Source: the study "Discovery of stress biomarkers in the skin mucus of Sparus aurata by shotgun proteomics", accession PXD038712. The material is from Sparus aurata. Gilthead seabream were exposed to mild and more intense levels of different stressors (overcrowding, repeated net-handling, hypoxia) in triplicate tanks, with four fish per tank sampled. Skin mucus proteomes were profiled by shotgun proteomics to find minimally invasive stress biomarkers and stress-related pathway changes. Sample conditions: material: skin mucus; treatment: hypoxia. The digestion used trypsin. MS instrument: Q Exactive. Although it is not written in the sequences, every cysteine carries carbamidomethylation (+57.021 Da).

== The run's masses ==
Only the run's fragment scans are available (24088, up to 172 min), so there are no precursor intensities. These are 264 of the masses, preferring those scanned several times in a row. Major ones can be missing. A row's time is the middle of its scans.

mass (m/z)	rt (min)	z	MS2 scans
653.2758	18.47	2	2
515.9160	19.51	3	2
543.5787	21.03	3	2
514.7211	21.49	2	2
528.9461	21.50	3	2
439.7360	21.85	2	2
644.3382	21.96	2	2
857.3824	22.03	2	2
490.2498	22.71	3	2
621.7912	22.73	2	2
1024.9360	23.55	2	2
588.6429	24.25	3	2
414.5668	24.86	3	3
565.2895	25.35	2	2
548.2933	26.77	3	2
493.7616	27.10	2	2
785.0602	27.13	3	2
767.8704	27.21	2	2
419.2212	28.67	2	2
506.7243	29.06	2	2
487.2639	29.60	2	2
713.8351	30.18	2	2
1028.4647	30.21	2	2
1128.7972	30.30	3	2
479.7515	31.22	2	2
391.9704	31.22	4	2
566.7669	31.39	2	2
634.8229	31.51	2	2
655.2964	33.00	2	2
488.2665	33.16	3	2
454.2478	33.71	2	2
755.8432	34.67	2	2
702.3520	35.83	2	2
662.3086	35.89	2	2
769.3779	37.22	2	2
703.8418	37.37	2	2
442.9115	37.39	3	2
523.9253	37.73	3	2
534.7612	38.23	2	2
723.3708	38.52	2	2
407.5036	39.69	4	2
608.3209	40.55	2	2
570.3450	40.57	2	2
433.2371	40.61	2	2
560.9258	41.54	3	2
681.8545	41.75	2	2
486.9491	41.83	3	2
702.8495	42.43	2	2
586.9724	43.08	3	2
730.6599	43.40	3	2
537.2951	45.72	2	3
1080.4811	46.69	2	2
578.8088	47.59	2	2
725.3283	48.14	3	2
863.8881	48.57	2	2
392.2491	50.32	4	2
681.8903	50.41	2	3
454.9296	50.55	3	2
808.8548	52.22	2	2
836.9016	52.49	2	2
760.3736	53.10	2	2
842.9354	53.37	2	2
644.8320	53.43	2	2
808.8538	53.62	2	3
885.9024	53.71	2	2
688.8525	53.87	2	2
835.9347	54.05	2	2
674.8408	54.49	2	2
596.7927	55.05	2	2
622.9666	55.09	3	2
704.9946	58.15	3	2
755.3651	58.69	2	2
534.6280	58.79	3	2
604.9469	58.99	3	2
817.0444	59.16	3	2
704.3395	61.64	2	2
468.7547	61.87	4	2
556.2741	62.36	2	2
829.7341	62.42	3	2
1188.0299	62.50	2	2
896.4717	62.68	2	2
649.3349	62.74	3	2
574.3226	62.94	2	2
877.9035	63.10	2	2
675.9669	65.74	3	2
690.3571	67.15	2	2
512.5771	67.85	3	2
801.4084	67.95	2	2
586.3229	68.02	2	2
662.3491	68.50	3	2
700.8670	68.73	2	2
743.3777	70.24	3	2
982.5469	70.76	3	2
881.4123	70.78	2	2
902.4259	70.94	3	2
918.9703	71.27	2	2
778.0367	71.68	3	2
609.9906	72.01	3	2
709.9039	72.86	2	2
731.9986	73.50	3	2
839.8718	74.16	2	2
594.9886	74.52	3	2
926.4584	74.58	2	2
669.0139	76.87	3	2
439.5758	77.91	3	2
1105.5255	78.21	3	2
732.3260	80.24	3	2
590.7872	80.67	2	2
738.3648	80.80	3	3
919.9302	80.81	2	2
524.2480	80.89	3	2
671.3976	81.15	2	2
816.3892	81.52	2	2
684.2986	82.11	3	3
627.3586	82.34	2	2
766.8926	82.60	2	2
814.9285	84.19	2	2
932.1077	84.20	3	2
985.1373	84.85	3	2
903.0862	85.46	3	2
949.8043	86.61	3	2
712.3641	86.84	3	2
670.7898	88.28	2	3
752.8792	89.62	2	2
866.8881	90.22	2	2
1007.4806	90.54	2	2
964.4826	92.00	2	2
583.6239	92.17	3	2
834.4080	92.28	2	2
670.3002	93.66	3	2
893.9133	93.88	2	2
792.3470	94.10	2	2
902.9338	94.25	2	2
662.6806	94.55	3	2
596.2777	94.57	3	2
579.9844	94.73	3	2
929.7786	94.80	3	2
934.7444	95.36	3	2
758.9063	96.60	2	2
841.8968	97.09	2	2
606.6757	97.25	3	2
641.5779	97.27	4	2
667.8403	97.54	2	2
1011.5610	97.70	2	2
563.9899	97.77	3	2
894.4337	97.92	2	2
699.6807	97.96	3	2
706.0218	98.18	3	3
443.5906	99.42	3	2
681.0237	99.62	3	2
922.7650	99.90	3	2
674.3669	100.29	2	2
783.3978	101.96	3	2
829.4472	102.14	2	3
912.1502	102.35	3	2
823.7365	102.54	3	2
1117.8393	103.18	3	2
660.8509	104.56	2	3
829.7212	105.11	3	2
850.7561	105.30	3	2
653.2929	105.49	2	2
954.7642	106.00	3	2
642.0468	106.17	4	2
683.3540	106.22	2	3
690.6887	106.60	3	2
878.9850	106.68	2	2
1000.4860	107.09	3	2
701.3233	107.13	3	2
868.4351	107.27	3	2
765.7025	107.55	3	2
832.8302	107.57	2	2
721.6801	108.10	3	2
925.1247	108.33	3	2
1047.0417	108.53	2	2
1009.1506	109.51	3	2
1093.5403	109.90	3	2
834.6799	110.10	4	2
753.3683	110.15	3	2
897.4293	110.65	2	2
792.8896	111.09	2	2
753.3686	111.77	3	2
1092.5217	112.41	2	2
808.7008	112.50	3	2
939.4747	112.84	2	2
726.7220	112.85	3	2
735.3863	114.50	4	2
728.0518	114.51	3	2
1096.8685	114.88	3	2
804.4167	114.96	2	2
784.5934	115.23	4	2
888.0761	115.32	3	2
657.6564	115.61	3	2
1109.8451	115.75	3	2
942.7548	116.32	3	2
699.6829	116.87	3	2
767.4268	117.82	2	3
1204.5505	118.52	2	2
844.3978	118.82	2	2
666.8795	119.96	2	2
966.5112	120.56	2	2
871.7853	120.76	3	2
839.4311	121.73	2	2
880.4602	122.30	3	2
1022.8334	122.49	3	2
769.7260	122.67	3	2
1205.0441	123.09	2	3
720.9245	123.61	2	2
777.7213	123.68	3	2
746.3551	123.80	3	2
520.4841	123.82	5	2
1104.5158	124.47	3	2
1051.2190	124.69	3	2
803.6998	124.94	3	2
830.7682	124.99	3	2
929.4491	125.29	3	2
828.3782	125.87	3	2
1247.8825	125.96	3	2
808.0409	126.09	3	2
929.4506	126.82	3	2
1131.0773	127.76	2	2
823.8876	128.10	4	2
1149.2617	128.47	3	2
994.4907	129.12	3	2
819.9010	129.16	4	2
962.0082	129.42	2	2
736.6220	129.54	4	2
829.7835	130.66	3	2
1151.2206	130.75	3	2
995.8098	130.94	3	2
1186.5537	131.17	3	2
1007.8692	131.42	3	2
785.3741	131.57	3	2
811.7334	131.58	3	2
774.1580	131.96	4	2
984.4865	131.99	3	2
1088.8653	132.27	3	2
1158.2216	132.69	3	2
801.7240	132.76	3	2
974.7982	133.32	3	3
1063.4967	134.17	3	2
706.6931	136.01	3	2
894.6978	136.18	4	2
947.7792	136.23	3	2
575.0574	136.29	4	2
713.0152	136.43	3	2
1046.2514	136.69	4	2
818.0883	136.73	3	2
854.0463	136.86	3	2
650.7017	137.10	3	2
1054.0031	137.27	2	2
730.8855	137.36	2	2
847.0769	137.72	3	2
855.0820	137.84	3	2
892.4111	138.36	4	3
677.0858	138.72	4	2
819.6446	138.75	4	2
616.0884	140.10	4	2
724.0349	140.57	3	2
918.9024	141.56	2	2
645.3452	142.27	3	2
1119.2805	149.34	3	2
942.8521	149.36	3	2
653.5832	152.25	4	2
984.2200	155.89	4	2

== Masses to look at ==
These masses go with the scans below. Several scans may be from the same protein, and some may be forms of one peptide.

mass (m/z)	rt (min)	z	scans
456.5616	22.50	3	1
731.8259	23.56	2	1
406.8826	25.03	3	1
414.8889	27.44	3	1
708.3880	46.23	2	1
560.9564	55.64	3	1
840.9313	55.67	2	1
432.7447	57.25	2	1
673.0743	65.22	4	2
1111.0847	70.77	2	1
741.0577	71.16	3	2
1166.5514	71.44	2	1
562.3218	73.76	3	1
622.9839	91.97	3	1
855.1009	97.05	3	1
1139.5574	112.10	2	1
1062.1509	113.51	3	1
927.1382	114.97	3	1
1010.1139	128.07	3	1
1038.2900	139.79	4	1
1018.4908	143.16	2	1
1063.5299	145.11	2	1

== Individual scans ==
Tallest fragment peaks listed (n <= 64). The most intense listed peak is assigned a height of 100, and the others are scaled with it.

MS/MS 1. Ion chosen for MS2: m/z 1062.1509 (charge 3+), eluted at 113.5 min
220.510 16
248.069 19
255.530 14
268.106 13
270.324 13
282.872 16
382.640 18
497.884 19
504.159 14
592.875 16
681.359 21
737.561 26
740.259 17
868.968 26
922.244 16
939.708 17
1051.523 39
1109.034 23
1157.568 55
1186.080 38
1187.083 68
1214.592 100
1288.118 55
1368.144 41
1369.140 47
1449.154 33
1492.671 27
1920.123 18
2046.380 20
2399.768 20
Likeliest peptide: TTSCCFGGPDYSDLYVTSASLGLGQSERR
ID confidence: fairly high, 90%
Other contenders: none in contention
From: Regucalcin (RGN, A0A671YSJ5)
Annotation: 248.069 [internal SC], 681.359 [y_13 2+], 868.968 [y_16 2+], 1051.523 [y_19 2+], 1109.034 [y_20 2+], 1157.568 [y_21 2+], 1186.080 [y_22 2+], 1214.592 [y_23 2+], 1288.118 [y_24 2+], 1368.144 [y_25 2+]

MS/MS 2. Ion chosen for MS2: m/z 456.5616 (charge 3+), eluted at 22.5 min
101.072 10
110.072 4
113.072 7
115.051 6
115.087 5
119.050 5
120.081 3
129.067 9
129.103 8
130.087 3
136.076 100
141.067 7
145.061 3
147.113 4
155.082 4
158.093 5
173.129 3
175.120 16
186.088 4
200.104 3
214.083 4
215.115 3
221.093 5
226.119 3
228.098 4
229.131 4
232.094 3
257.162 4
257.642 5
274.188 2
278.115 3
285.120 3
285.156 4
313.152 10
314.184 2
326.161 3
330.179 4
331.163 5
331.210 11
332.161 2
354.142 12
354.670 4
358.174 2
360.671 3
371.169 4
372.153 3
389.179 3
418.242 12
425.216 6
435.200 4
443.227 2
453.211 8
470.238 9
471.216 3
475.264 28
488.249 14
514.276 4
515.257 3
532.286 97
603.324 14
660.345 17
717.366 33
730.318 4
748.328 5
Likeliest peptide: R(+0.98)SGSVYGGAGGSGVR
ID confidence: fairly high, 90%
Other contenders: none in contention
From: Keratin, type I cytoskeletal 13-like (LOC115575999, A0A671WEC4) (or a close relative)
Annotation: 101.072 [internal GA-CO], 115.051 [internal GG], 129.067 [internal GA], 136.076 [imm(Y)], 145.061 [internal SG], 158.093 [y_1-NH3], 175.120 [y_1], 186.088 [b_4-H2O 2+], 214.083 [internal SGS-H2O], 221.093 [internal YG], 228.098 [b_2-NH3], 229.131 [y_5-H2O 2+], 232.094 [internal SGS], 257.162 [y_2-NH3], 257.642 [y_6-H2O 2+], 274.188 [y_2], 278.115 [internal YGG], 285.120 [b_3-NH3], 314.184 [y_3-NH3], 326.161 [b_6 2+], 331.163 [internal SGSV], 331.210 [y_3], 354.670 [b_7 2+], 371.169 [b_4-H2O], 372.153 [b_4-NH3], 389.179 [b_4], 418.242 [y_4], 470.238 [b_5-H2O], 475.264 [y_5], 488.249 [b_5], 514.276 [y_6-H2O], 515.257 [y_6-NH3], 532.286 [y_6], 603.324 [y_7], 660.345 [y_8], 717.366 [y_9], 748.328 [b_8-NH3]

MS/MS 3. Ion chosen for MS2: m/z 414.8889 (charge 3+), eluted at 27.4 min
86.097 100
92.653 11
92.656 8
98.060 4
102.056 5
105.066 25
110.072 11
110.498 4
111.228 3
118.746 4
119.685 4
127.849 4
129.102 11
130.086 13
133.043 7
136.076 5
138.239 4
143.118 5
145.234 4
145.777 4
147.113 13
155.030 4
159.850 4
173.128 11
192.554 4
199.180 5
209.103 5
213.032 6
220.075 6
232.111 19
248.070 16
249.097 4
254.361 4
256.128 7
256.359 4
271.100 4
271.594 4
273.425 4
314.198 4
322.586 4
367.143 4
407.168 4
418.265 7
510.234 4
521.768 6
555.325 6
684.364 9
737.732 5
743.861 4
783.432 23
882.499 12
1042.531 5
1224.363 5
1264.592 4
Likeliest peptide: ISCVVEHASLK
ID confidence: high, 99%
Other contenders: none in contention
From: HLA class II histocompatibility antigen, DRB1-4 beta chain-like (LOC115577687, A0A671TU64)
Annotation: 86.097 [imm(L/I)], 102.056 [imm(E)], 110.072 [imm(H)], 129.102 [y_1-H2O], 130.086 [y_1-NH3], 133.043 [imm(C(cam))], 147.113 [y_1], 173.128 [a_2], 209.103 [internal HA], 220.075 [internal SC-CO], 248.070 [internal SC], 418.265 [y_4], 521.768 [y_9 2+], 555.325 [y_5], 684.364 [y_6], 783.432 [y_7], 882.499 [y_8], 1042.531 [y_9]

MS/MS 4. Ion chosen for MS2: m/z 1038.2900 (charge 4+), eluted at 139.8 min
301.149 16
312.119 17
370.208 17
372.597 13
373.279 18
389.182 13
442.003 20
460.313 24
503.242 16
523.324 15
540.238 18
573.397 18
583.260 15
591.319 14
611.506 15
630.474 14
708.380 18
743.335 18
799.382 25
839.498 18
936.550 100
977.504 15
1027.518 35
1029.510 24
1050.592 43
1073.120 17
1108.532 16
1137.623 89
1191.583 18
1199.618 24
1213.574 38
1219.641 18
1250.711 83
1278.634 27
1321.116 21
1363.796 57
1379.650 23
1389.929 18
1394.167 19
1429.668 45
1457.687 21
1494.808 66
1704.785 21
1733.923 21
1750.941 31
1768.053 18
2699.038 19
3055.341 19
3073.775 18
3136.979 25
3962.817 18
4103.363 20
Likeliest peptide: ATQSSTPTAFRGSSPQGLDDPALLQQMLLSNPHELSLLK via the M+1 peak
ID confidence: fairly high, 85%
Other contenders: none in contention
From: DNA-damage inducible protein 2 (DDI2, A0A671WG76)
Annotation: 301.149 [b_3], 370.208 [internal LQQ], 373.279 [y_3], 460.313 [y_4], 523.324 [internal PALLQ], 573.397 [y_5], 839.498 [y_7], 936.550 [y_8], 1050.592 [y_9], 1073.120 [y_19 2+], 1137.623 [y_10], 1191.583 [b_24-NH3 2+], 1250.711 [y_11], 1363.796 [y_12], 1379.650 [b_14], 1733.923 [y_15-NH3], 1750.941 [y_15]

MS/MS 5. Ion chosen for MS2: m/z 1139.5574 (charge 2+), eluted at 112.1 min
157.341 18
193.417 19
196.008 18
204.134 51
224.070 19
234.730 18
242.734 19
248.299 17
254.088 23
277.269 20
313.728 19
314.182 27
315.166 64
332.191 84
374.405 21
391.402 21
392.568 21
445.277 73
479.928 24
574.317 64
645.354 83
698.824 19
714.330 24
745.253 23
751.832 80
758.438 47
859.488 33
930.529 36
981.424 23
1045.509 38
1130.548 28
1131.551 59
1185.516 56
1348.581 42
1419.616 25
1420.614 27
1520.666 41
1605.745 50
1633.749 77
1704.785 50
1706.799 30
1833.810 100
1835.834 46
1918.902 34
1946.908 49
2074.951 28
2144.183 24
Likeliest peptide: TSPSSRDYSGFYATIAELQGK
ID confidence: high, 99%
Other contenders: none in contention
From: Keratin, type I cytoskeletal 13-like (LOC115575999, A0A671WEC4) (or a close relative)
Annotation: 204.134 [y_2], 314.182 [y_3-H2O], 315.166 [y_3-NH3], 332.191 [y_3], 445.277 [y_4], 574.317 [y_5], 645.354 [y_6], 751.832 [b_14-H2O 2+], 758.438 [y_7], 859.488 [y_8], 930.529 [y_9], 981.424 [b_9], 1045.509 [y_19 2+], 1130.548 [parent-H2O 2+], 1185.516 [b_11], 1348.581 [b_12], 1419.616 [b_13], 1420.614 [b_13 isotope], 1520.666 [b_14], 1605.745 [a_15], 1633.749 [b_15], 1704.785 [b_16], 1833.810 [b_17], 1918.902 [a_18], 1946.908 [b_18], 2074.951 [b_19]

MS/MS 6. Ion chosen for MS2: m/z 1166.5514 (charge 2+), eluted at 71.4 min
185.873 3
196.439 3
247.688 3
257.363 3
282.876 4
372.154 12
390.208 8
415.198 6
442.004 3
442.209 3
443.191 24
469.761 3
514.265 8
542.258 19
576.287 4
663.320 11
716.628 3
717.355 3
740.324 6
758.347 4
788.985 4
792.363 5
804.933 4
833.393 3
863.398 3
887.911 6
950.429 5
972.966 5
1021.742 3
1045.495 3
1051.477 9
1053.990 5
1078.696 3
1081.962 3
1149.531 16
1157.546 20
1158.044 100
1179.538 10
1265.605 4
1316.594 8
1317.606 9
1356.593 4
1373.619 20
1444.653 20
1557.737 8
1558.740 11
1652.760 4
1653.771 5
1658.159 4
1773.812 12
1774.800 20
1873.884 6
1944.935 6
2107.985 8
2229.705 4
Likeliest peptide: QPYAVSELAGHQTSAESWGTGR
ID confidence: high, 99%
Other contenders: none in contention
From: Ribosomal protein L4 (RPL4, A0A671VF19)
Annotation: 372.154 [b_3-NH3], 390.208 [y_4], 442.209 [b_4-H2O], 443.191 [b_4-NH3], 542.258 [b_5-NH3], 576.287 [y_5], 663.320 [y_6], 792.363 [y_7], 863.398 [y_8], 950.429 [y_9], 1051.477 [y_10], 1053.990 [y_20 2+], 1157.546 [parent-H2O 2+], 1158.044 [parent-NH3 2+], 1179.538 [y_11], 1316.594 [y_12], 1317.606 [y_12 isotope], 1356.593 [y_13-NH3], 1373.619 [y_13], 1444.653 [y_14], 1557.737 [y_15], 1558.740 [y_15 isotope], 1652.760 [b_16-NH3], 1653.771 [b_16-NH3 isotope], 1773.812 [y_17]

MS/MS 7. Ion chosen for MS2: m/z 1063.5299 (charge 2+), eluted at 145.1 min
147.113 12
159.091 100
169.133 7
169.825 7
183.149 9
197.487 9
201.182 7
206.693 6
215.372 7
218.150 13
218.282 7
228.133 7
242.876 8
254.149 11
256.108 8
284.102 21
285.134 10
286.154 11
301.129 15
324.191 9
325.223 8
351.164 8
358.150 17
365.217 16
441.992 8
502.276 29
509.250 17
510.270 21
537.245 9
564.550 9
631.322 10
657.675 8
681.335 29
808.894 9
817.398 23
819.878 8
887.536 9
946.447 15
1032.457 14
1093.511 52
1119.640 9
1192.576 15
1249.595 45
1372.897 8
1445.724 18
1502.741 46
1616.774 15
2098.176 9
Likeliest peptide: (-17.03)-QIVWNGPVGVFEWEHFAK
ID confidence: high, 99%
Other contenders: none in contention
From: Phosphoglycerate kinase (PGK2, A0A671UGW5)
Annotation: 147.113 [y_1], 159.091 [imm(W)], 218.150 [y_2], 254.149 [internal GPV], 285.134 [internal HF], 286.154 [internal VW], 301.129 [internal WN], 324.191 [b_3], 358.150 [internal WNG], 365.217 [y_3], 502.276 [y_4], 510.270 [b_4], 631.322 [y_5], 681.335 [b_6], 808.894 [y_14 2+], 817.398 [y_6], 946.447 [y_7], 1093.511 [y_8], 1192.576 [y_9], 1249.595 [y_10], 1445.724 [y_12], 1502.741 [y_13], 1616.774 [y_14]

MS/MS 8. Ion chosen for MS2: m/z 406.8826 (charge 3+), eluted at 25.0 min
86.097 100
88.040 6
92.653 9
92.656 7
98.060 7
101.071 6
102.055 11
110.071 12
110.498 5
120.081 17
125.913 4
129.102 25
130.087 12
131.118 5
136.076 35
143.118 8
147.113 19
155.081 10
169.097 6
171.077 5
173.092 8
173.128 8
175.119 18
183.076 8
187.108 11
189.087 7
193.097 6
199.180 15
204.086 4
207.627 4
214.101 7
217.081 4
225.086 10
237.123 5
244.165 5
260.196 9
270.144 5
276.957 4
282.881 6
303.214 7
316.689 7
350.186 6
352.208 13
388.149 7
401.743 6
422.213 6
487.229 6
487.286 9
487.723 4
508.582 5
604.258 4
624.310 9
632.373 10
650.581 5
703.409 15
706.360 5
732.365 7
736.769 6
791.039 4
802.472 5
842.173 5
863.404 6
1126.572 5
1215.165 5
Likeliest peptide: EATDVASEIKR
ID confidence: high, 99%
Other contenders: none in contention
From: Nucleolar protein 56 (NOP56, A0A671U415)
Annotation: 86.097 [imm(L/I)], 88.040 [imm(D)], 102.055 [a_1], 173.092 [a_2], 175.119 [y_1], 183.076 [b_2-H2O], 303.214 [y_2], 316.689 [y_5 2+], 352.208 [y_6 2+], 401.743 [y_7 2+], 632.373 [y_5], 703.409 [y_6], 802.472 [y_7]

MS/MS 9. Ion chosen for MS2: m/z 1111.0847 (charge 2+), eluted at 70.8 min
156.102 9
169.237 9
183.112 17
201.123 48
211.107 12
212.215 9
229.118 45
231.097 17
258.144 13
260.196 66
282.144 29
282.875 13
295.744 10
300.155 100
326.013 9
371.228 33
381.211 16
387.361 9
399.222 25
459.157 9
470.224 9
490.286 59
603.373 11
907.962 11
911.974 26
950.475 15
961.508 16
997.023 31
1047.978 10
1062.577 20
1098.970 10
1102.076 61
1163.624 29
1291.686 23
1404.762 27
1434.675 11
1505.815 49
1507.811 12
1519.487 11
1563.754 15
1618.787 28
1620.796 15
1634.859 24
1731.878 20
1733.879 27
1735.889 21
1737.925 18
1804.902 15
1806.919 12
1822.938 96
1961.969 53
Likeliest peptide: EVAVSTETLQTSRSEITEIK
ID confidence: high, 99%
Other contenders: none in contention
From: Keratin, type I cytoskeletal 13-like (LOC115575999, A0A671WEC4) (or a close relative)
Annotation: 201.123 [a_2], 211.107 [b_2-H2O], 229.118 [b_2], 231.097 [internal TE], 258.144 [internal AVS], 260.196 [y_2], 282.144 [b_3-H2O], 300.155 [b_3], 371.228 [y_3-H2O], 381.211 [b_4-H2O], 399.222 [b_4], 490.286 [y_4], 603.373 [y_5], 907.962 [b_17-H2O 2+], 911.974 [y_16 2+], 961.508 [y_17 2+], 997.023 [y_18 2+], 1062.577 [y_9], 1102.076 [parent-H2O 2+], 1163.624 [y_10], 1291.686 [y_11], 1404.762 [y_12], 1505.815 [y_13], 1618.787 [b_15], 1634.859 [y_14], 1731.878 [b_16], 1735.889 [y_15], 1822.938 [y_16], 1961.969 [b_18]

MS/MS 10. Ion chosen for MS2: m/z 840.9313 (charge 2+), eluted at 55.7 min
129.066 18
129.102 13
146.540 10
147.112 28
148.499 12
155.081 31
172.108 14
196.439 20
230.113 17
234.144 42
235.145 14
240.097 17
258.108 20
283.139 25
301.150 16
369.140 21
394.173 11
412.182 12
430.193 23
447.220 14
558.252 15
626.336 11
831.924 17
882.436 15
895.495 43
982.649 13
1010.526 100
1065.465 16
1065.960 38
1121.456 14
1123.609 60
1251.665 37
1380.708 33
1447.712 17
Likeliest peptide: ATQEQIDSFRASLSK
ID confidence: high, 99%
Other contenders: none in contention
From: Phosphoglycerate kinase (PGK2, A0A671UGW5)
Annotation: 129.102 [y_1-H2O], 147.112 [y_1], 155.081 [b_2-H2O], 230.113 [internal TQ], 234.144 [y_2], 240.097 [internal QE-H2O], 258.108 [internal QE], 283.139 [b_3-H2O], 301.150 [b_3], 412.182 [b_4-H2O], 430.193 [b_4], 558.252 [b_5], 626.336 [y_11 2+], 831.924 [parent-H2O 2+], 895.495 [y_8], 1010.526 [y_9], 1123.609 [y_10], 1251.665 [y_11], 1380.708 [y_12], 1447.712 [b_13]

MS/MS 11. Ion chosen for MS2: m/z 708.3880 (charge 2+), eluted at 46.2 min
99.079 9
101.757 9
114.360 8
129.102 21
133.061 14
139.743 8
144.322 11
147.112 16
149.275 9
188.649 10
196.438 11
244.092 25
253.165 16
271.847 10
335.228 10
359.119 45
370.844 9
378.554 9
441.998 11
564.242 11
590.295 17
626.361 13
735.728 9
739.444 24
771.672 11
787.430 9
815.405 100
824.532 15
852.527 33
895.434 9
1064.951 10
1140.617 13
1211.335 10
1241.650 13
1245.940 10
Likeliest peptide: LRNIELICQEK
ID confidence: high, 99%
Other contenders: none in contention
From: Microtubule-associated protein RP/EB family member 1 (MAPRE1, A0A671Z0T7)
Annotation: 129.102 [y_1-H2O], 147.112 [y_1], 253.165 [b_2-NH3], 564.242 [y_4], 626.361 [b_5], 739.444 [b_6], 824.532 [a_7], 852.527 [b_7], 1140.617 [b_9]

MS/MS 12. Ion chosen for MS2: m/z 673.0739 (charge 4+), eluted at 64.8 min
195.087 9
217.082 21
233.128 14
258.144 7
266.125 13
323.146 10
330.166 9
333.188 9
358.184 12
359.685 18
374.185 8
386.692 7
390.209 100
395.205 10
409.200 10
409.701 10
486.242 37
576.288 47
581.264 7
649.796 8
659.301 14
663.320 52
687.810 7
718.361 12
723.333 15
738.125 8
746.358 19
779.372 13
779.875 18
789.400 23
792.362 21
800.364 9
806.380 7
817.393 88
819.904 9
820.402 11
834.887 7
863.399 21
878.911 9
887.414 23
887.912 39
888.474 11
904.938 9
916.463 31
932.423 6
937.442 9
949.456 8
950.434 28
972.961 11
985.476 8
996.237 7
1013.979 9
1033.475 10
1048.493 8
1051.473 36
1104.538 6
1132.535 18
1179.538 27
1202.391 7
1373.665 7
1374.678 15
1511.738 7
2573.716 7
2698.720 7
Relative to scan 6, this peptide measures about 357.18 Da heavier. Shared peaks include that scan's y_4, y_5, y_6, y_7, y_8, y_9, y_10 and y_11.
Likeliest peptide: NSRQPYAVSELAGHQTSAESWGTGR
ID confidence: high, 99%
Other contenders: none in contention
From: Ribosomal protein L4 (RPL4, A0A671VF19)
Annotation: 195.087 [internal GH], 217.082 [internal SE], 258.144 [internal AVS], 266.125 [internal HQ], 323.146 [internal GHQ], 330.166 [internal SEL], 333.188 [y_3], 358.184 [b_3], 390.209 [y_4], 409.200 [b_7 2+], 409.701 [b_7 2+ isotope], 486.242 [b_4], 576.288 [y_5], 581.264 [y_11-H2O 2+], 649.796 [y_12-H2O 2+], 663.320 [y_6], 718.361 [a_6], 746.358 [b_6], 779.372 [y_15 2+], 779.875 [y_15 2+ isotope], 789.400 [a_7], 792.362 [y_7], 800.364 [b_7-NH3], 817.393 [b_7], 819.904 [b_15 2+], 820.402 [b_15 2+ isotope], 834.887 [y_16-H2O 2+], 863.399 [y_8], 887.414 [y_17 2+], 887.912 [y_17 2+ isotope], 904.938 [b_17-H2O 2+], 916.463 [b_8], 932.423 [y_9-H2O], 949.456 [b_18 2+], 950.434 [y_9], 985.476 [b_9-H2O], 1013.979 [b_19 2+], 1033.475 [y_10-H2O], 1048.493 [b_20-H2O 2+], 1051.473 [y_10], 1104.538 [a_10], 1132.535 [b_10], 1179.538 [y_11], 1373.665 [b_13]

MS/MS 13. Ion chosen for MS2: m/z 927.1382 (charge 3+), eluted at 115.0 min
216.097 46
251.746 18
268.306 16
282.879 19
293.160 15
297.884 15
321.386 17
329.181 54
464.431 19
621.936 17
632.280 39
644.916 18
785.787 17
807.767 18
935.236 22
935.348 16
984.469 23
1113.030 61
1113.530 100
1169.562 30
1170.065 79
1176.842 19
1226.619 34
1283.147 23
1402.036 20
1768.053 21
Likeliest peptide: NTLLIGTTGTETRFLSEAELPECAR
ID confidence: low, 60%
Other contenders: none in contention
From: DNA-damage inducible protein 2 (DDI2, A0A671WG76), if the peptide is right
Annotation: 216.097 [b_2], 329.181 [b_3], 632.280 [y_5], 1113.030 [y_20 2+], 1113.530 [y_20 2+ isotope], 1169.562 [y_21 2+], 1170.065 [y_21 2+ isotope]

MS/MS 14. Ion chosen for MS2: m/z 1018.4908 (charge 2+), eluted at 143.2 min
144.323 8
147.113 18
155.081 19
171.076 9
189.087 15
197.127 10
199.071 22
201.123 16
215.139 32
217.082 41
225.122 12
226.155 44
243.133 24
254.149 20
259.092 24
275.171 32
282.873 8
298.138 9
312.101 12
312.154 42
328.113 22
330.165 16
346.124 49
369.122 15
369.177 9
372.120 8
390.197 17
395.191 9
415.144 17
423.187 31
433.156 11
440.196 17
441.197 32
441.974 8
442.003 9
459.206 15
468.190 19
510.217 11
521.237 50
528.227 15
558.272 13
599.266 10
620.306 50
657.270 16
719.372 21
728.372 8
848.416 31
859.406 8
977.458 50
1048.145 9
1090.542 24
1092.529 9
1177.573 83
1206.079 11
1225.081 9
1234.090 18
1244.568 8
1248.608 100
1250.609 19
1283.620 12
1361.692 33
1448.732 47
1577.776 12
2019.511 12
Likeliest peptide: ELSEESLASLEEVVMDGAK
ID confidence: high, 99%
Other contenders: none in contention
From: Nucleolar protein 56 (NOP56, A0A671U415)
Annotation: 147.113 [y_1], 189.087 [internal SE-CO], 199.071 [internal SE-H2O], 201.123 [y_2-NH3], 215.139 [a_2], 217.082 [internal SE], 225.122 [b_2-H2O], 243.133 [b_2], 259.092 [internal EE], 275.171 [y_3], 312.154 [b_3-H2O], 328.113 [internal SEE-H2O], 330.165 [b_3], 346.124 [internal SEE], 390.197 [y_4], 433.156 [internal SEES], 441.197 [b_4-H2O], 459.206 [b_4], 521.237 [y_5], 620.306 [y_6], 657.270 [b_6-H2O], 719.372 [y_7], 848.416 [y_8], 859.406 [b_8], 977.458 [y_9], 1090.542 [y_10], 1177.573 [y_11], 1248.608 [y_12], 1361.692 [y_13], 1448.732 [y_14], 1577.776 [y_15]

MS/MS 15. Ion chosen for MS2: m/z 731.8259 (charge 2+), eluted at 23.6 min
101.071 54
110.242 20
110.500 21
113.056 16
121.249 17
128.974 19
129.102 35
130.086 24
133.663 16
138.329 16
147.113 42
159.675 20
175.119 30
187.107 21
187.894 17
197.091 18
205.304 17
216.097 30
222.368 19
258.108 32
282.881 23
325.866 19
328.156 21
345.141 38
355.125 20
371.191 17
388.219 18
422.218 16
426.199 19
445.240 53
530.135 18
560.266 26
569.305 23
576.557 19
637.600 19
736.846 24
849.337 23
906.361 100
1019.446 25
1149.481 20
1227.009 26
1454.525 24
Likeliest peptide: VSQELGCEDGPGSK
ID confidence: high, 99%
Other contenders: none in contention
From: ATP-dependent RNA helicase DHX29 (DHX29, A0A671V593)
Annotation: 101.071 [imm(Q)], 129.102 [y_1-H2O], 130.086 [y_1-NH3], 147.113 [y_1], 187.107 [b_2], 345.141 [internal SQE], 371.191 [y_4-NH3], 388.219 [y_4], 426.199 [b_4-H2O], 445.240 [y_5], 560.266 [y_6], 849.337 [y_8], 906.361 [y_9], 1019.446 [y_10]

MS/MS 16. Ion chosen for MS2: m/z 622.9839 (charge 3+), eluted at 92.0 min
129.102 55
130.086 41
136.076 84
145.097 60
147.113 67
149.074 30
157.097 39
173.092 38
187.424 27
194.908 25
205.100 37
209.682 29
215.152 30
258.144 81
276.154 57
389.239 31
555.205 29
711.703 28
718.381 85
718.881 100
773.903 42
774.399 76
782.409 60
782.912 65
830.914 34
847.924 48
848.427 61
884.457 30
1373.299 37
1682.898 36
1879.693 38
Likeliest peptide: ATMQNLNDRLASYLEK
ID confidence: fairly high, 90%
Other contenders: none in contention
From: Keratin, type I cytoskeletal 13-like (LOC115575999, A0A671WEC4) (or a close relative)
Annotation: 129.102 [y_1-H2O], 130.086 [y_1-NH3], 136.076 [imm(Y)], 145.097 [a_2], 147.113 [y_1], 173.092 [b_2], 258.144 [y_2-H2O], 276.154 [y_2], 389.239 [y_3], 718.381 [y_12 2+], 718.881 [y_12 2+ isotope], 773.903 [y_13-NH3 2+], 774.399 [y_13-NH3 2+ isotope], 782.409 [y_13 2+], 782.912 [y_13 2+ isotope], 847.924 [y_14 2+], 848.427 [y_14 2+ isotope]

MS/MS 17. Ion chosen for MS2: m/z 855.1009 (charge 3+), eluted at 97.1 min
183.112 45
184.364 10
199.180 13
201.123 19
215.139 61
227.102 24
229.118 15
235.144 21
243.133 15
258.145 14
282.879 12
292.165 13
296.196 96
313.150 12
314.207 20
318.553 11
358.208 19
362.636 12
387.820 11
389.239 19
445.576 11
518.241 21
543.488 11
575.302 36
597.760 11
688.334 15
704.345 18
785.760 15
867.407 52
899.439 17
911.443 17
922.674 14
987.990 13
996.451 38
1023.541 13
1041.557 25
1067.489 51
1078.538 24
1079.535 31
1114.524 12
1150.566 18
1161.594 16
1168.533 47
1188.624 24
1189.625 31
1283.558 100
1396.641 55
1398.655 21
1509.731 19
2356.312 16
Likeliest peptide: ELSELLRAEFPEAGSTSKNELDK
ID confidence: low, 60%
Other contenders: none in contention
From: Protein S100-G-like (LOC115566665, A0A671W8K6), if the peptide is right
Annotation: 215.139 [a_2], 243.133 [b_2], 688.334 [y_13 2+], 987.990 [y_18-NH3 2+], 1023.541 [b_9-H2O], 1041.557 [b_9], 1078.538 [y_10], 1079.535 [y_10 isotope], 1188.624 [b_10], 1189.625 [b_10 isotope]

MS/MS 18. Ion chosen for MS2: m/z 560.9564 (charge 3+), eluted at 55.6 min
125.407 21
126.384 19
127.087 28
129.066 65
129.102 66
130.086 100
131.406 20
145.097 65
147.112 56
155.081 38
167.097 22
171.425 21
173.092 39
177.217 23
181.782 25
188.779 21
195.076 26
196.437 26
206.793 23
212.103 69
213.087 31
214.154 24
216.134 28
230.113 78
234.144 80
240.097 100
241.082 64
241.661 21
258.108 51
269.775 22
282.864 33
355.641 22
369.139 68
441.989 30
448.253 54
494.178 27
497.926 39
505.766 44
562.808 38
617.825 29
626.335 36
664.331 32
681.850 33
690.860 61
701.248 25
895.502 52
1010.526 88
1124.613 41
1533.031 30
Same neutral mass as scan 10, at another charge and at about the same time. Recurring here: that scan's y_1, y_2, y_8, y_9 and y_11 2+.
Likeliest peptide: ATQEQIDSFRASLSK
ID confidence: high, 99%
Other contenders: none in contention
From: Phosphoglycerate kinase (PGK2, A0A671UGW5)
Annotation: 129.102 [y_1-H2O], 130.086 [y_1-NH3], 145.097 [a_2], 147.112 [y_1], 155.081 [b_2-H2O], 173.092 [b_2], 216.134 [y_2-H2O], 234.144 [y_2], 448.253 [y_8 2+], 505.766 [y_9 2+], 617.825 [y_11-NH3 2+], 626.335 [y_11 2+], 681.850 [y_12-H2O 2+], 690.860 [y_12 2+], 895.502 [y_8], 1010.526 [y_9]

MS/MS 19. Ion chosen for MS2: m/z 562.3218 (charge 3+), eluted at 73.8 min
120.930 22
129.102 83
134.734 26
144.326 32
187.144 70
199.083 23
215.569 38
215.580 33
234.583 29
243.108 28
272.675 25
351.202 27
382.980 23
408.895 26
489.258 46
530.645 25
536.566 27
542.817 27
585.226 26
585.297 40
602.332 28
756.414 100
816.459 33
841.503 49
Likeliest peptide: AFRNIPGITLQNVNK
ID confidence: fairly high, 90%
Other contenders: none in contention
From: Ribosomal protein L4 (RPL4, A0A671VF19)
Annotation: 129.102 [y_1-H2O], 489.258 [b_4], 585.297 [y_5-NH3], 602.332 [b_5], 756.414 [b_7], 816.459 [y_7]

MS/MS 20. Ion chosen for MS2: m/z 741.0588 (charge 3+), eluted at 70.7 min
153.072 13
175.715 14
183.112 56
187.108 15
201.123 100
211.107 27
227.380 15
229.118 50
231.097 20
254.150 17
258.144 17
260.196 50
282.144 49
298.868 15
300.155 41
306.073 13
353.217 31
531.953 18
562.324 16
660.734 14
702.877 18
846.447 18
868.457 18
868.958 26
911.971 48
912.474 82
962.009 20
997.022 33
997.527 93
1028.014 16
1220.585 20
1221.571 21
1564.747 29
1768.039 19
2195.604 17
Same neutral mass as scan 9, in a different charge state and at about the same time. Recurring here: scan 9's b_2, b_3, y_2, y_16 2+ and y_18 2+.
Likeliest peptide: EVAVSTETLQTSRSEITEIK
ID confidence: fairly high, 90%
Other contenders: none in contention
From: Keratin, type I cytoskeletal 13-like (LOC115575999, A0A671WEC4) (or a close relative)
Annotation: 187.108 [internal VS], 201.123 [a_2], 211.107 [b_2-H2O], 229.118 [b_2], 231.097 [internal TE], 258.144 [internal AVS], 260.196 [y_2], 282.144 [b_3-H2O], 300.155 [b_3], 868.457 [y_15 2+], 868.958 [y_15 2+ isotope], 911.971 [y_16 2+], 912.474 [y_16 2+ isotope], 997.022 [y_18 2+]

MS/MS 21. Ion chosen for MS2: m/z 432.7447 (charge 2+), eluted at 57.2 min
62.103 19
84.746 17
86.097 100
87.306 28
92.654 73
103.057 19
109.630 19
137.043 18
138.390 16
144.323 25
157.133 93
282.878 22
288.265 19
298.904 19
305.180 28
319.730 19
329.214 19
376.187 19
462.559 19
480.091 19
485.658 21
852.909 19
Likeliest peptide: FIDIASAK
ID confidence: fairly high, 90%
Other contenders: none in contention
From: DnaJ homolog subfamily C member 3 (dnajc3b, A0A671UVA5)
Annotation: 86.097 [imm(L/I)], 305.180 [y_3], 376.187 [b_3]

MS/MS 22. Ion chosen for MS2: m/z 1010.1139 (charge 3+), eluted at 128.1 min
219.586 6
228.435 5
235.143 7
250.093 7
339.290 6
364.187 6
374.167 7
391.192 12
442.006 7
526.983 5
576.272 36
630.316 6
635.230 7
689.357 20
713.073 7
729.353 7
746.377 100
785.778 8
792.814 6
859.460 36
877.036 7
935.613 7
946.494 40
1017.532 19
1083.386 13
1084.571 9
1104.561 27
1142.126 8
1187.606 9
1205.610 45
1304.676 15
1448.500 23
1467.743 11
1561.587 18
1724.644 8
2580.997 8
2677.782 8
Likeliest peptide: TTSCCFGGPDYSDLYVTSASLGLGQSER
ID confidence: fairly high, 90%
Other contenders: none in contention
From: Regucalcin (RGN, A0A671YSJ5)
Annotation: 364.187 [internal YVT], 374.167 [y_3-NH3], 391.192 [y_3], 576.272 [y_5], 689.357 [y_6], 729.353 [y_7-NH3], 746.377 [y_7], 859.460 [y_8], 946.494 [y_9], 1017.532 [y_10], 1083.386 [b_10], 1104.561 [y_11], 1187.606 [y_12-H2O], 1205.610 [y_12], 1304.676 [y_13], 1448.500 [b_13], 1467.743 [y_14], 1561.587 [b_14], 1724.644 [b_15]

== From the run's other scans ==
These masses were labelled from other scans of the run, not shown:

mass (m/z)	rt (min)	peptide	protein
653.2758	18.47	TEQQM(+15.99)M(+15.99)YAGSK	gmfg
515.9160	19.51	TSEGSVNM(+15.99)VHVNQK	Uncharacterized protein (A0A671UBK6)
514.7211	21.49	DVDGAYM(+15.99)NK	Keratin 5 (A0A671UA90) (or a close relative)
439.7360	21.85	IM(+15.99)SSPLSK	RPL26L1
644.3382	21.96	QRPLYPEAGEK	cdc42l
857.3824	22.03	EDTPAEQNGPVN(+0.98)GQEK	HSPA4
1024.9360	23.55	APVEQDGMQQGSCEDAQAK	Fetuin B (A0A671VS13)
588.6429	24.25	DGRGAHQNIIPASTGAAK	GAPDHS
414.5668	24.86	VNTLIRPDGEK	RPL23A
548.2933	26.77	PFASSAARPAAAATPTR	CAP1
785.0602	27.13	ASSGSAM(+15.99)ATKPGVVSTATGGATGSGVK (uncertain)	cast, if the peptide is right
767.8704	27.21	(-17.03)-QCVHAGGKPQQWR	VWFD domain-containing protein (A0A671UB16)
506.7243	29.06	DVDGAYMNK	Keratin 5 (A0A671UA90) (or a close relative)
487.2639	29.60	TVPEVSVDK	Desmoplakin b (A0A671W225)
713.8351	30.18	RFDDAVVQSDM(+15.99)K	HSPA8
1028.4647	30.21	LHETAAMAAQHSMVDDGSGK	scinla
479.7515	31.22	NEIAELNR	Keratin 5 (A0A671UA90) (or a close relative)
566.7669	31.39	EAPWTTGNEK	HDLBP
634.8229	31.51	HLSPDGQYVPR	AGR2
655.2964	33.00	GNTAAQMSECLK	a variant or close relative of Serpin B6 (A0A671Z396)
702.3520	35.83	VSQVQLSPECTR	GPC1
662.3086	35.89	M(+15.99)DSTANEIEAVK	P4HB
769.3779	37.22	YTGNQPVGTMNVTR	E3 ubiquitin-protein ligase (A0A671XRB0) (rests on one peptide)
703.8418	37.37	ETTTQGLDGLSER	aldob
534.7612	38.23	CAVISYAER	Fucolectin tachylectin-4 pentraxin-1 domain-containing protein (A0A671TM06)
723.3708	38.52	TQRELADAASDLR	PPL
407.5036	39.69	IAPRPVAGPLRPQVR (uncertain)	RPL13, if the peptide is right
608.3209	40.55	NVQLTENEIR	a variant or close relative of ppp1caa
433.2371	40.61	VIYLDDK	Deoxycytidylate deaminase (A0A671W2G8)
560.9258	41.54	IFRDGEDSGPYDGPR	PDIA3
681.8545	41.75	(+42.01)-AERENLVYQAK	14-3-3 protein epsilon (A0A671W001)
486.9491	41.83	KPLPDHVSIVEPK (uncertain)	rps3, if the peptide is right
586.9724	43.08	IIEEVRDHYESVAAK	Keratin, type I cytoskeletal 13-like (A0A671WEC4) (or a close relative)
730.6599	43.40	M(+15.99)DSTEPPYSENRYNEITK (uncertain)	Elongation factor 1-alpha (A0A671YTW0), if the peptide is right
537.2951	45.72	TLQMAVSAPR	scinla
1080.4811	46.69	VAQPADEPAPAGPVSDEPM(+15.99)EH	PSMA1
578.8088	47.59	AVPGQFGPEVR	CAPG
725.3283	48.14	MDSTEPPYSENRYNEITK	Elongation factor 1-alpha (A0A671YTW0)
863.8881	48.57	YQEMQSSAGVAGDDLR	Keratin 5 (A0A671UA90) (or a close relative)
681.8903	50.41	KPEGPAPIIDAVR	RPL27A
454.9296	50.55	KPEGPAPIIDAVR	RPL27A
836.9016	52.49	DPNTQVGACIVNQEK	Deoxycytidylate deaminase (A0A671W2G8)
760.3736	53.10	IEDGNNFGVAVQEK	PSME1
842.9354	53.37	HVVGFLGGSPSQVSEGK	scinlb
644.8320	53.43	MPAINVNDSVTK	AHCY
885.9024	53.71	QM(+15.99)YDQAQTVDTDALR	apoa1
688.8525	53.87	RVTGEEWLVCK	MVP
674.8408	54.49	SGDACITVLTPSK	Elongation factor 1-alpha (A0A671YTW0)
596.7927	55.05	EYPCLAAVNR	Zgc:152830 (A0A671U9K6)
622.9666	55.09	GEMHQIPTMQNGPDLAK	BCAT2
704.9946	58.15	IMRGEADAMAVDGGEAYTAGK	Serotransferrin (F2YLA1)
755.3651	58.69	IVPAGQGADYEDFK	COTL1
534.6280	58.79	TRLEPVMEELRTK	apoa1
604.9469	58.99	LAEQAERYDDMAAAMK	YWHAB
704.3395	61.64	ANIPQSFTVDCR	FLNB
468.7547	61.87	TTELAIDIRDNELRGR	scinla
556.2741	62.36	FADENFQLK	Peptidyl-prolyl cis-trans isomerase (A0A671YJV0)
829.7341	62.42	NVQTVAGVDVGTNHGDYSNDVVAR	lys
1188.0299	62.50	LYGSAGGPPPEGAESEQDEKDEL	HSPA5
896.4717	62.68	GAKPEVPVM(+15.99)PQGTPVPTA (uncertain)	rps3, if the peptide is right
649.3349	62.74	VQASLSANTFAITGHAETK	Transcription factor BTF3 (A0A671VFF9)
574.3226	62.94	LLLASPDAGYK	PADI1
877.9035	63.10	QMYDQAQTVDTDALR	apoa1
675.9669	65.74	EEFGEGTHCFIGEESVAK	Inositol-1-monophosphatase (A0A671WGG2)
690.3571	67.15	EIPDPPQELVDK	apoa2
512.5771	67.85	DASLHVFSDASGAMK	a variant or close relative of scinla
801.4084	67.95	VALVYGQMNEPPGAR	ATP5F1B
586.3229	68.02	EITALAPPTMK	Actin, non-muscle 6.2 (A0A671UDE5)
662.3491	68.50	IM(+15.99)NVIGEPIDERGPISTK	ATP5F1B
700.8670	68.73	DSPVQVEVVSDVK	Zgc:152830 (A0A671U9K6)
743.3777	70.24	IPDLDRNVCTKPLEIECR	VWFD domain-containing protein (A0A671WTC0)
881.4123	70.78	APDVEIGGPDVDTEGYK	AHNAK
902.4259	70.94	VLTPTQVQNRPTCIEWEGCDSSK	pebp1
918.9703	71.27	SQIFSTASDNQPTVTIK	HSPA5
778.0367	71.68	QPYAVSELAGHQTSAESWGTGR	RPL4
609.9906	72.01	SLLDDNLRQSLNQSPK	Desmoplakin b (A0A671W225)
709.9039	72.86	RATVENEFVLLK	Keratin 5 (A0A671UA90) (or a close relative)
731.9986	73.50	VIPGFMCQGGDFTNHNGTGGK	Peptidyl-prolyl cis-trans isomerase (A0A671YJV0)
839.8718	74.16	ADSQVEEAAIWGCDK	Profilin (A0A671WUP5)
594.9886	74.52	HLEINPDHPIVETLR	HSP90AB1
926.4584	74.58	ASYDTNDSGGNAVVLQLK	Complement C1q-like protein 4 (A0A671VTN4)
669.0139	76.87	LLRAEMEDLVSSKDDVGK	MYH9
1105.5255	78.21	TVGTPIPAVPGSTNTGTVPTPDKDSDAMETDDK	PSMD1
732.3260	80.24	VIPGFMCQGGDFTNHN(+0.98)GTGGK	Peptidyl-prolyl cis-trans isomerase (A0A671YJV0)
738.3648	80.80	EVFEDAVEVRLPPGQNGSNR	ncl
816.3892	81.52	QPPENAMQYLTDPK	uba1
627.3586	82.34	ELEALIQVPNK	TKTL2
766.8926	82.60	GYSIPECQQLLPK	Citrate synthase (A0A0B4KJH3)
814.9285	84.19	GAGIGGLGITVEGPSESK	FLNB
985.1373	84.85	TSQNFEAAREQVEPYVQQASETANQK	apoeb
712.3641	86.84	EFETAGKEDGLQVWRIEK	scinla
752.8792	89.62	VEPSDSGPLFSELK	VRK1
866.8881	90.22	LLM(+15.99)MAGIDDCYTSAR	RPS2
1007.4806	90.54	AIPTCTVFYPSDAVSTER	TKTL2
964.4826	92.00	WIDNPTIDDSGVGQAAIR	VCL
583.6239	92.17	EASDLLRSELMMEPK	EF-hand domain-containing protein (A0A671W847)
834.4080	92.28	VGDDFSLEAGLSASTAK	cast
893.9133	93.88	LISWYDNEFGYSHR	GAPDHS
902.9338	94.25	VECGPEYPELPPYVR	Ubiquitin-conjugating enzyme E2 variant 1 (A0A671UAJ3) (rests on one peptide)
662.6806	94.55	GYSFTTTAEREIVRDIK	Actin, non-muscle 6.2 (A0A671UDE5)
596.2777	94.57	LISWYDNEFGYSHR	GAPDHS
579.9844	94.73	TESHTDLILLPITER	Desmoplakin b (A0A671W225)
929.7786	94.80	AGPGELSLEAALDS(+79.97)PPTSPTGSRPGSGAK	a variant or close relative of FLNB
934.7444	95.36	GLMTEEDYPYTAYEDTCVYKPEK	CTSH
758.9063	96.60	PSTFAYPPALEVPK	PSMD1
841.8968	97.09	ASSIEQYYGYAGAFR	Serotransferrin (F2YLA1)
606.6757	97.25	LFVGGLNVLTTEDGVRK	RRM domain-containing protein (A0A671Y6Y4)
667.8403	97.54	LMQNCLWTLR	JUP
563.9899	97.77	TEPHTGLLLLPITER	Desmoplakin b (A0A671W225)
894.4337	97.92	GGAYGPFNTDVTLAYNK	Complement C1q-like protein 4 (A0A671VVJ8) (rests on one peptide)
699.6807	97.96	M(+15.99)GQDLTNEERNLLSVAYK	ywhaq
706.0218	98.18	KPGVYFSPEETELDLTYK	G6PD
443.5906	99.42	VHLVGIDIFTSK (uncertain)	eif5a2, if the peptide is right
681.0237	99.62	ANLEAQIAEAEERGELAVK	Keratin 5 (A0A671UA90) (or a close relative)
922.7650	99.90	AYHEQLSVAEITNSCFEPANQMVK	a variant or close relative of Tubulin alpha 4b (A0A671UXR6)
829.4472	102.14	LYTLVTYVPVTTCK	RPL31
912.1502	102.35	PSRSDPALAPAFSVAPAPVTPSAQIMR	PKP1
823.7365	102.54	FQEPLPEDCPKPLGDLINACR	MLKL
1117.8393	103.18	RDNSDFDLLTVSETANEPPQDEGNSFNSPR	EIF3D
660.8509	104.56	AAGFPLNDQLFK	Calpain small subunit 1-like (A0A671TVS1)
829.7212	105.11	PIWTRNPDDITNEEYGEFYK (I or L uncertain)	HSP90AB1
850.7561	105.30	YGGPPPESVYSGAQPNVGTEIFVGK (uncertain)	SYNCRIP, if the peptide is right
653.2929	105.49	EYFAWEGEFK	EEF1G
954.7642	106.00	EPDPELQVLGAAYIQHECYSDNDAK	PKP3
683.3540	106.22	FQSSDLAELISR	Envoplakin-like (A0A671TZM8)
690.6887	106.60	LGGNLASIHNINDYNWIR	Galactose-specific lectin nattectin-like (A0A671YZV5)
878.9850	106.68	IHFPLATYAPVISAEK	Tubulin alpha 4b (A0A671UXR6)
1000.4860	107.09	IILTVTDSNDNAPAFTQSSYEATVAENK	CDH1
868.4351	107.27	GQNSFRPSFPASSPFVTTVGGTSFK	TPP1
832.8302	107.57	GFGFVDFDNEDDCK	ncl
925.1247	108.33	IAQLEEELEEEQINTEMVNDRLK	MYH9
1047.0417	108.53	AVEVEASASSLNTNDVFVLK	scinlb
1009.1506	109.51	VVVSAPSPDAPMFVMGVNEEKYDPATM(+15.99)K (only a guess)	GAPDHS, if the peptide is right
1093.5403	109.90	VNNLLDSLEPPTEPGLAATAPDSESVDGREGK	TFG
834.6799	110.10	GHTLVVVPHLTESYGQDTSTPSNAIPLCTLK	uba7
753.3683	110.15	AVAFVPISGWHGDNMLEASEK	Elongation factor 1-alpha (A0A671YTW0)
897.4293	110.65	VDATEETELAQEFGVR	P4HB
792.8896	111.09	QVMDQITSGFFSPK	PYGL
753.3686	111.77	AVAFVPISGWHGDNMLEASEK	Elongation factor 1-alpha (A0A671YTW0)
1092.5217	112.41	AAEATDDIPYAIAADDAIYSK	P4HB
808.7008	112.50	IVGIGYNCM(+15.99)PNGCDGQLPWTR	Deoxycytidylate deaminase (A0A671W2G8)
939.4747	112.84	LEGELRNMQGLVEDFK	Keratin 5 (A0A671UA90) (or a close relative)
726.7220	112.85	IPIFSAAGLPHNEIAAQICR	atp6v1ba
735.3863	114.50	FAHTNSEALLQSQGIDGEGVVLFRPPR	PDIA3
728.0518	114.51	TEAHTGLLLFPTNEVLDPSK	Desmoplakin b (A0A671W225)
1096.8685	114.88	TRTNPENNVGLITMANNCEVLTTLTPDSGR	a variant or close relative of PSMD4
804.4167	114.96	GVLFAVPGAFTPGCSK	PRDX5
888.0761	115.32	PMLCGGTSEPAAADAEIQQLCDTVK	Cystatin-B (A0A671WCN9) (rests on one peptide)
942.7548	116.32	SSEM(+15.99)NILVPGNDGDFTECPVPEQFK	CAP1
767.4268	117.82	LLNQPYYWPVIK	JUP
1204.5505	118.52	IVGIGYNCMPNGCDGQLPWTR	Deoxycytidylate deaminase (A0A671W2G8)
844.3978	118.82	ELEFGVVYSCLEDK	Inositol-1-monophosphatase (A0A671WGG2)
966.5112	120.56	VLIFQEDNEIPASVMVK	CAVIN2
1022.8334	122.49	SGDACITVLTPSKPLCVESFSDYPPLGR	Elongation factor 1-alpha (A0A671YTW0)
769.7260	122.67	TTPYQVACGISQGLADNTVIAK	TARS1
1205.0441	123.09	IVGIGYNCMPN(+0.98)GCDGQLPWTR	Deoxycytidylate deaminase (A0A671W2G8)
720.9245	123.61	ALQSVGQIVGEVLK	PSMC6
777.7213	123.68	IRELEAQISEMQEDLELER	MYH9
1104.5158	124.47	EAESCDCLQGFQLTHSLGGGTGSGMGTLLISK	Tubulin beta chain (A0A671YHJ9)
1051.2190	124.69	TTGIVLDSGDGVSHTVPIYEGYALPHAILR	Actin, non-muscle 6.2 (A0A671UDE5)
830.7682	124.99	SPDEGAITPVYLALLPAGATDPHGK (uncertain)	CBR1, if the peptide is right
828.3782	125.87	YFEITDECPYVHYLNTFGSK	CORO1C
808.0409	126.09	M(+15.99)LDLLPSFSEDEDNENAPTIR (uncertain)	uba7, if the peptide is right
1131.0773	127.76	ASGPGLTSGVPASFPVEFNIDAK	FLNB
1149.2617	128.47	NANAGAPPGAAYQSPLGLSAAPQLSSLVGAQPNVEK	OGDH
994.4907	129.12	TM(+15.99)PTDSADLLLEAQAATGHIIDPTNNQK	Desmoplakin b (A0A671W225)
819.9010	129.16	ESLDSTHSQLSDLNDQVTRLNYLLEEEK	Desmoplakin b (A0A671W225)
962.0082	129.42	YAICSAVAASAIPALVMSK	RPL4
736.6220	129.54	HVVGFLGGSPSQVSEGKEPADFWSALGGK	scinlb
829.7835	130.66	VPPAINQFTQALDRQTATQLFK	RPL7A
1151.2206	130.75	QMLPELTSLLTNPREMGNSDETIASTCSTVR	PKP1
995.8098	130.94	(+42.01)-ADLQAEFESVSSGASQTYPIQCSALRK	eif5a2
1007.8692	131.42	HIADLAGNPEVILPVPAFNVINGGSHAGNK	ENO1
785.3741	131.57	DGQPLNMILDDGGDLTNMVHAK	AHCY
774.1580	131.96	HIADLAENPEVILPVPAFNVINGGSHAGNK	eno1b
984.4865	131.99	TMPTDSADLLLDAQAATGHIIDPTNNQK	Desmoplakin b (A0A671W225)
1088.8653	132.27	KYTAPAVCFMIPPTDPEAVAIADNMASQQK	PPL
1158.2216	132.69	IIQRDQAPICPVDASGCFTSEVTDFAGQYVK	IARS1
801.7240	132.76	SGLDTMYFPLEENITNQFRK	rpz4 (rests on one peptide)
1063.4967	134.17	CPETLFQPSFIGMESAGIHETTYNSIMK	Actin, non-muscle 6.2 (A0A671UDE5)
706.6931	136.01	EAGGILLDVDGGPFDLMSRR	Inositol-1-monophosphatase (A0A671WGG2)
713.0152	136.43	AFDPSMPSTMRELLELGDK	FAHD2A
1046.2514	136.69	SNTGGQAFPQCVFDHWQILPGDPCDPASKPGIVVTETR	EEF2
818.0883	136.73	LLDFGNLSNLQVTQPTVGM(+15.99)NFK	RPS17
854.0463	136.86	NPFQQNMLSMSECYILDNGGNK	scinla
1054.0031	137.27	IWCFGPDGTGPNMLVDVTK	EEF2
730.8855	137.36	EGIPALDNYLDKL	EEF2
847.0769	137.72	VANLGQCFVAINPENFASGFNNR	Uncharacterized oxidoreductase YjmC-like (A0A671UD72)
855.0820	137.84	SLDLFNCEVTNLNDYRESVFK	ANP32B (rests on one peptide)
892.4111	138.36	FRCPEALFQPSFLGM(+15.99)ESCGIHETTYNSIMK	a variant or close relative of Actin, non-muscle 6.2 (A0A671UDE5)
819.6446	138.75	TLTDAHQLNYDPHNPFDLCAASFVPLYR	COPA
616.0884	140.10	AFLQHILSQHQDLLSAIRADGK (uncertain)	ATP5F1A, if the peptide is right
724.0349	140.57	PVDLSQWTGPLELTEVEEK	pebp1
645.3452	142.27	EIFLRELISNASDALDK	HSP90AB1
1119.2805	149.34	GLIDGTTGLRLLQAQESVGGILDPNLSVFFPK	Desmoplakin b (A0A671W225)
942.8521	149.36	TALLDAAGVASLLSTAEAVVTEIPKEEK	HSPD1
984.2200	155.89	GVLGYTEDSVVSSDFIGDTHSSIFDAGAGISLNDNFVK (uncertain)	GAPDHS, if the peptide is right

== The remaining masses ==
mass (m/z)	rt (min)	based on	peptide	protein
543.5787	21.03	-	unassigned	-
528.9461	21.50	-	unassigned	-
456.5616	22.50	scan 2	R(+0.98)SGSVYGGAGGSGVR	Keratin, type I cytoskeletal 13-like (A0A671WEC4) (or a close relative)
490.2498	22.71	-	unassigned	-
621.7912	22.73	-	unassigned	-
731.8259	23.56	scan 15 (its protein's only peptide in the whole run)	VSQELGCEDGPGSK	DHX29 (rests on one peptide)
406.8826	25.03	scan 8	EATDVASEIKR	NOP56
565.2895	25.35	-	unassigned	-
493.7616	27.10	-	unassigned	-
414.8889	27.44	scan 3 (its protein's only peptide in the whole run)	ISCVVEHASLK	HLA class II histocompatibility antigen, DRB1-4 beta chain-like (A0A671TU64) (rests on one peptide)
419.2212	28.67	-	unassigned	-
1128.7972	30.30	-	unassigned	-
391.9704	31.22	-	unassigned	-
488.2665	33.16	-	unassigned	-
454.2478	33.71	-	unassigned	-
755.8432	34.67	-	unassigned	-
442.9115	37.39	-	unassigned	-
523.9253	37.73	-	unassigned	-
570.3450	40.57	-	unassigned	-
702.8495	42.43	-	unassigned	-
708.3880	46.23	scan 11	LRNIELICQEK	MAPRE1
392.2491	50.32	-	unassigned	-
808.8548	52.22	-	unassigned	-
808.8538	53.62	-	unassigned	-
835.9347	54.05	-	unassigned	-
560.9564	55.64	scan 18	ATQEQIDSFRASLSK	PGK2
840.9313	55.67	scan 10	ATQEQIDSFRASLSK	PGK2
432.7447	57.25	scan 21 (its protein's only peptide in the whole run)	FIDIASAK	dnajc3b (rests on one peptide)
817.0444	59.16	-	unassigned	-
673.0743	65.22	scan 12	NSRQPYAVSELAGHQTSAESWGTGR	RPL4
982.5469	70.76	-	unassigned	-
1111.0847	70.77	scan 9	EVAVSTETLQTSRSEITEIK	Keratin, type I cytoskeletal 13-like (A0A671WEC4) (or a close relative)
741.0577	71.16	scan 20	EVAVSTETLQTSRSEITEIK	Keratin, type I cytoskeletal 13-like (A0A671WEC4) (or a close relative)
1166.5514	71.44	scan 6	QPYAVSELAGHQTSAESWGTGR	RPL4
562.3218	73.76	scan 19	AFRNIPGITLQNVNK	RPL4
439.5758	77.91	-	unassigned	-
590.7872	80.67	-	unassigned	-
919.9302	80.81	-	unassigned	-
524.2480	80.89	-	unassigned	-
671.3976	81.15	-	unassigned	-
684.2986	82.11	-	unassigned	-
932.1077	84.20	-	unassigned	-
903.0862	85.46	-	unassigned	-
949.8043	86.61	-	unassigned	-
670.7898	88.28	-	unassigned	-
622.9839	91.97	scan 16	ATMQNLNDRLASYLEK	Keratin, type I cytoskeletal 13-like (A0A671WEC4) (or a close relative)
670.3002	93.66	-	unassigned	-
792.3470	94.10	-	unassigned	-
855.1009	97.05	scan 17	ELSELLRAEFPEAGSTSKNELDK (uncertain)	Protein S100-G-like (A0A671W8K6), if the peptide is right
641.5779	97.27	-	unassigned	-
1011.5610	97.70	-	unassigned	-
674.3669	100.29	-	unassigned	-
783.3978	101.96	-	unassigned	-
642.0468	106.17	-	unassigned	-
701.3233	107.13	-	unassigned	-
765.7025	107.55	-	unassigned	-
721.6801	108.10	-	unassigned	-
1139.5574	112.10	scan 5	TSPSSRDYSGFYATIAELQGK	Keratin, type I cytoskeletal 13-like (A0A671WEC4) (or a close relative)
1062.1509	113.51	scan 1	TTSCCFGGPDYSDLYVTSASLGLGQSERR	RGN
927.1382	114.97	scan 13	NTLLIGTTGTETRFLSEAELPECAR (uncertain)	DDI2, if the peptide is right
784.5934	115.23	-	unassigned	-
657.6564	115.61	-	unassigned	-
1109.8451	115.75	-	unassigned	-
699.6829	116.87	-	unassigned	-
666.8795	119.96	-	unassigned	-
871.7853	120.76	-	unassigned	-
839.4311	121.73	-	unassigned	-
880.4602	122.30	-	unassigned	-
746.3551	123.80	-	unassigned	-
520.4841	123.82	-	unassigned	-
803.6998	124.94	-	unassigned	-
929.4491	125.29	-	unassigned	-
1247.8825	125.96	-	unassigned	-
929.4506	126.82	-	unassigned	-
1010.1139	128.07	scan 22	TTSCCFGGPDYSDLYVTSASLGLGQSER	RGN
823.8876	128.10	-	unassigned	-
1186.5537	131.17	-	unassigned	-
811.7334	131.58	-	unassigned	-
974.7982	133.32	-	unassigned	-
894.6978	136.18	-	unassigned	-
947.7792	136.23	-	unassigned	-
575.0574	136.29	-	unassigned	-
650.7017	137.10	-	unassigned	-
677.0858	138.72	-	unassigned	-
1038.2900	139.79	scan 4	ATQSSTPTAFRGSSPQGLDDPALLQQMLLSNPHELSLLK via the M+1 peak	DDI2
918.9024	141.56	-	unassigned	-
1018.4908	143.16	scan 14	ELSEESLASLEEVVMDGAK	NOP56
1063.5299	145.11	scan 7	(-17.03)-QIVWNGPVGVFEWEHFAK	PGK2
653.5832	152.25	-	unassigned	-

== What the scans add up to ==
- Scans 1 and 22: 2 peptides of Regucalcin (RGN, A0A671YSJ5). These scans cover residues 247-275 of its 301 residues.
- Scans 2, 5, 9, 16 and 20: 4 peptides of Keratin, type I cytoskeletal 13-like (LOC115575999, A0A671WEC4). These scans cover residues 22-36, 101-116, 139-159 and 300-319 of its 461 residues.
- Scans 6, 12 and 19: 3 peptides of Ribosomal protein L4 (RPL4, A0A671VF19). These scans cover residues 47-71 and 220-234 of its 376 residues.
- Scans 7, 10 and 18: 2 peptides of Phosphoglycerate kinase (PGK2, A0A671UGW5). These scans cover residues 142-156 and 334-351 of its 418 residues.
- Scans 8 and 14: 2 peptides of Nucleolar protein 56 (NOP56, A0A671U415). These scans cover residues 223-241 and 428-438 of its 551 residues.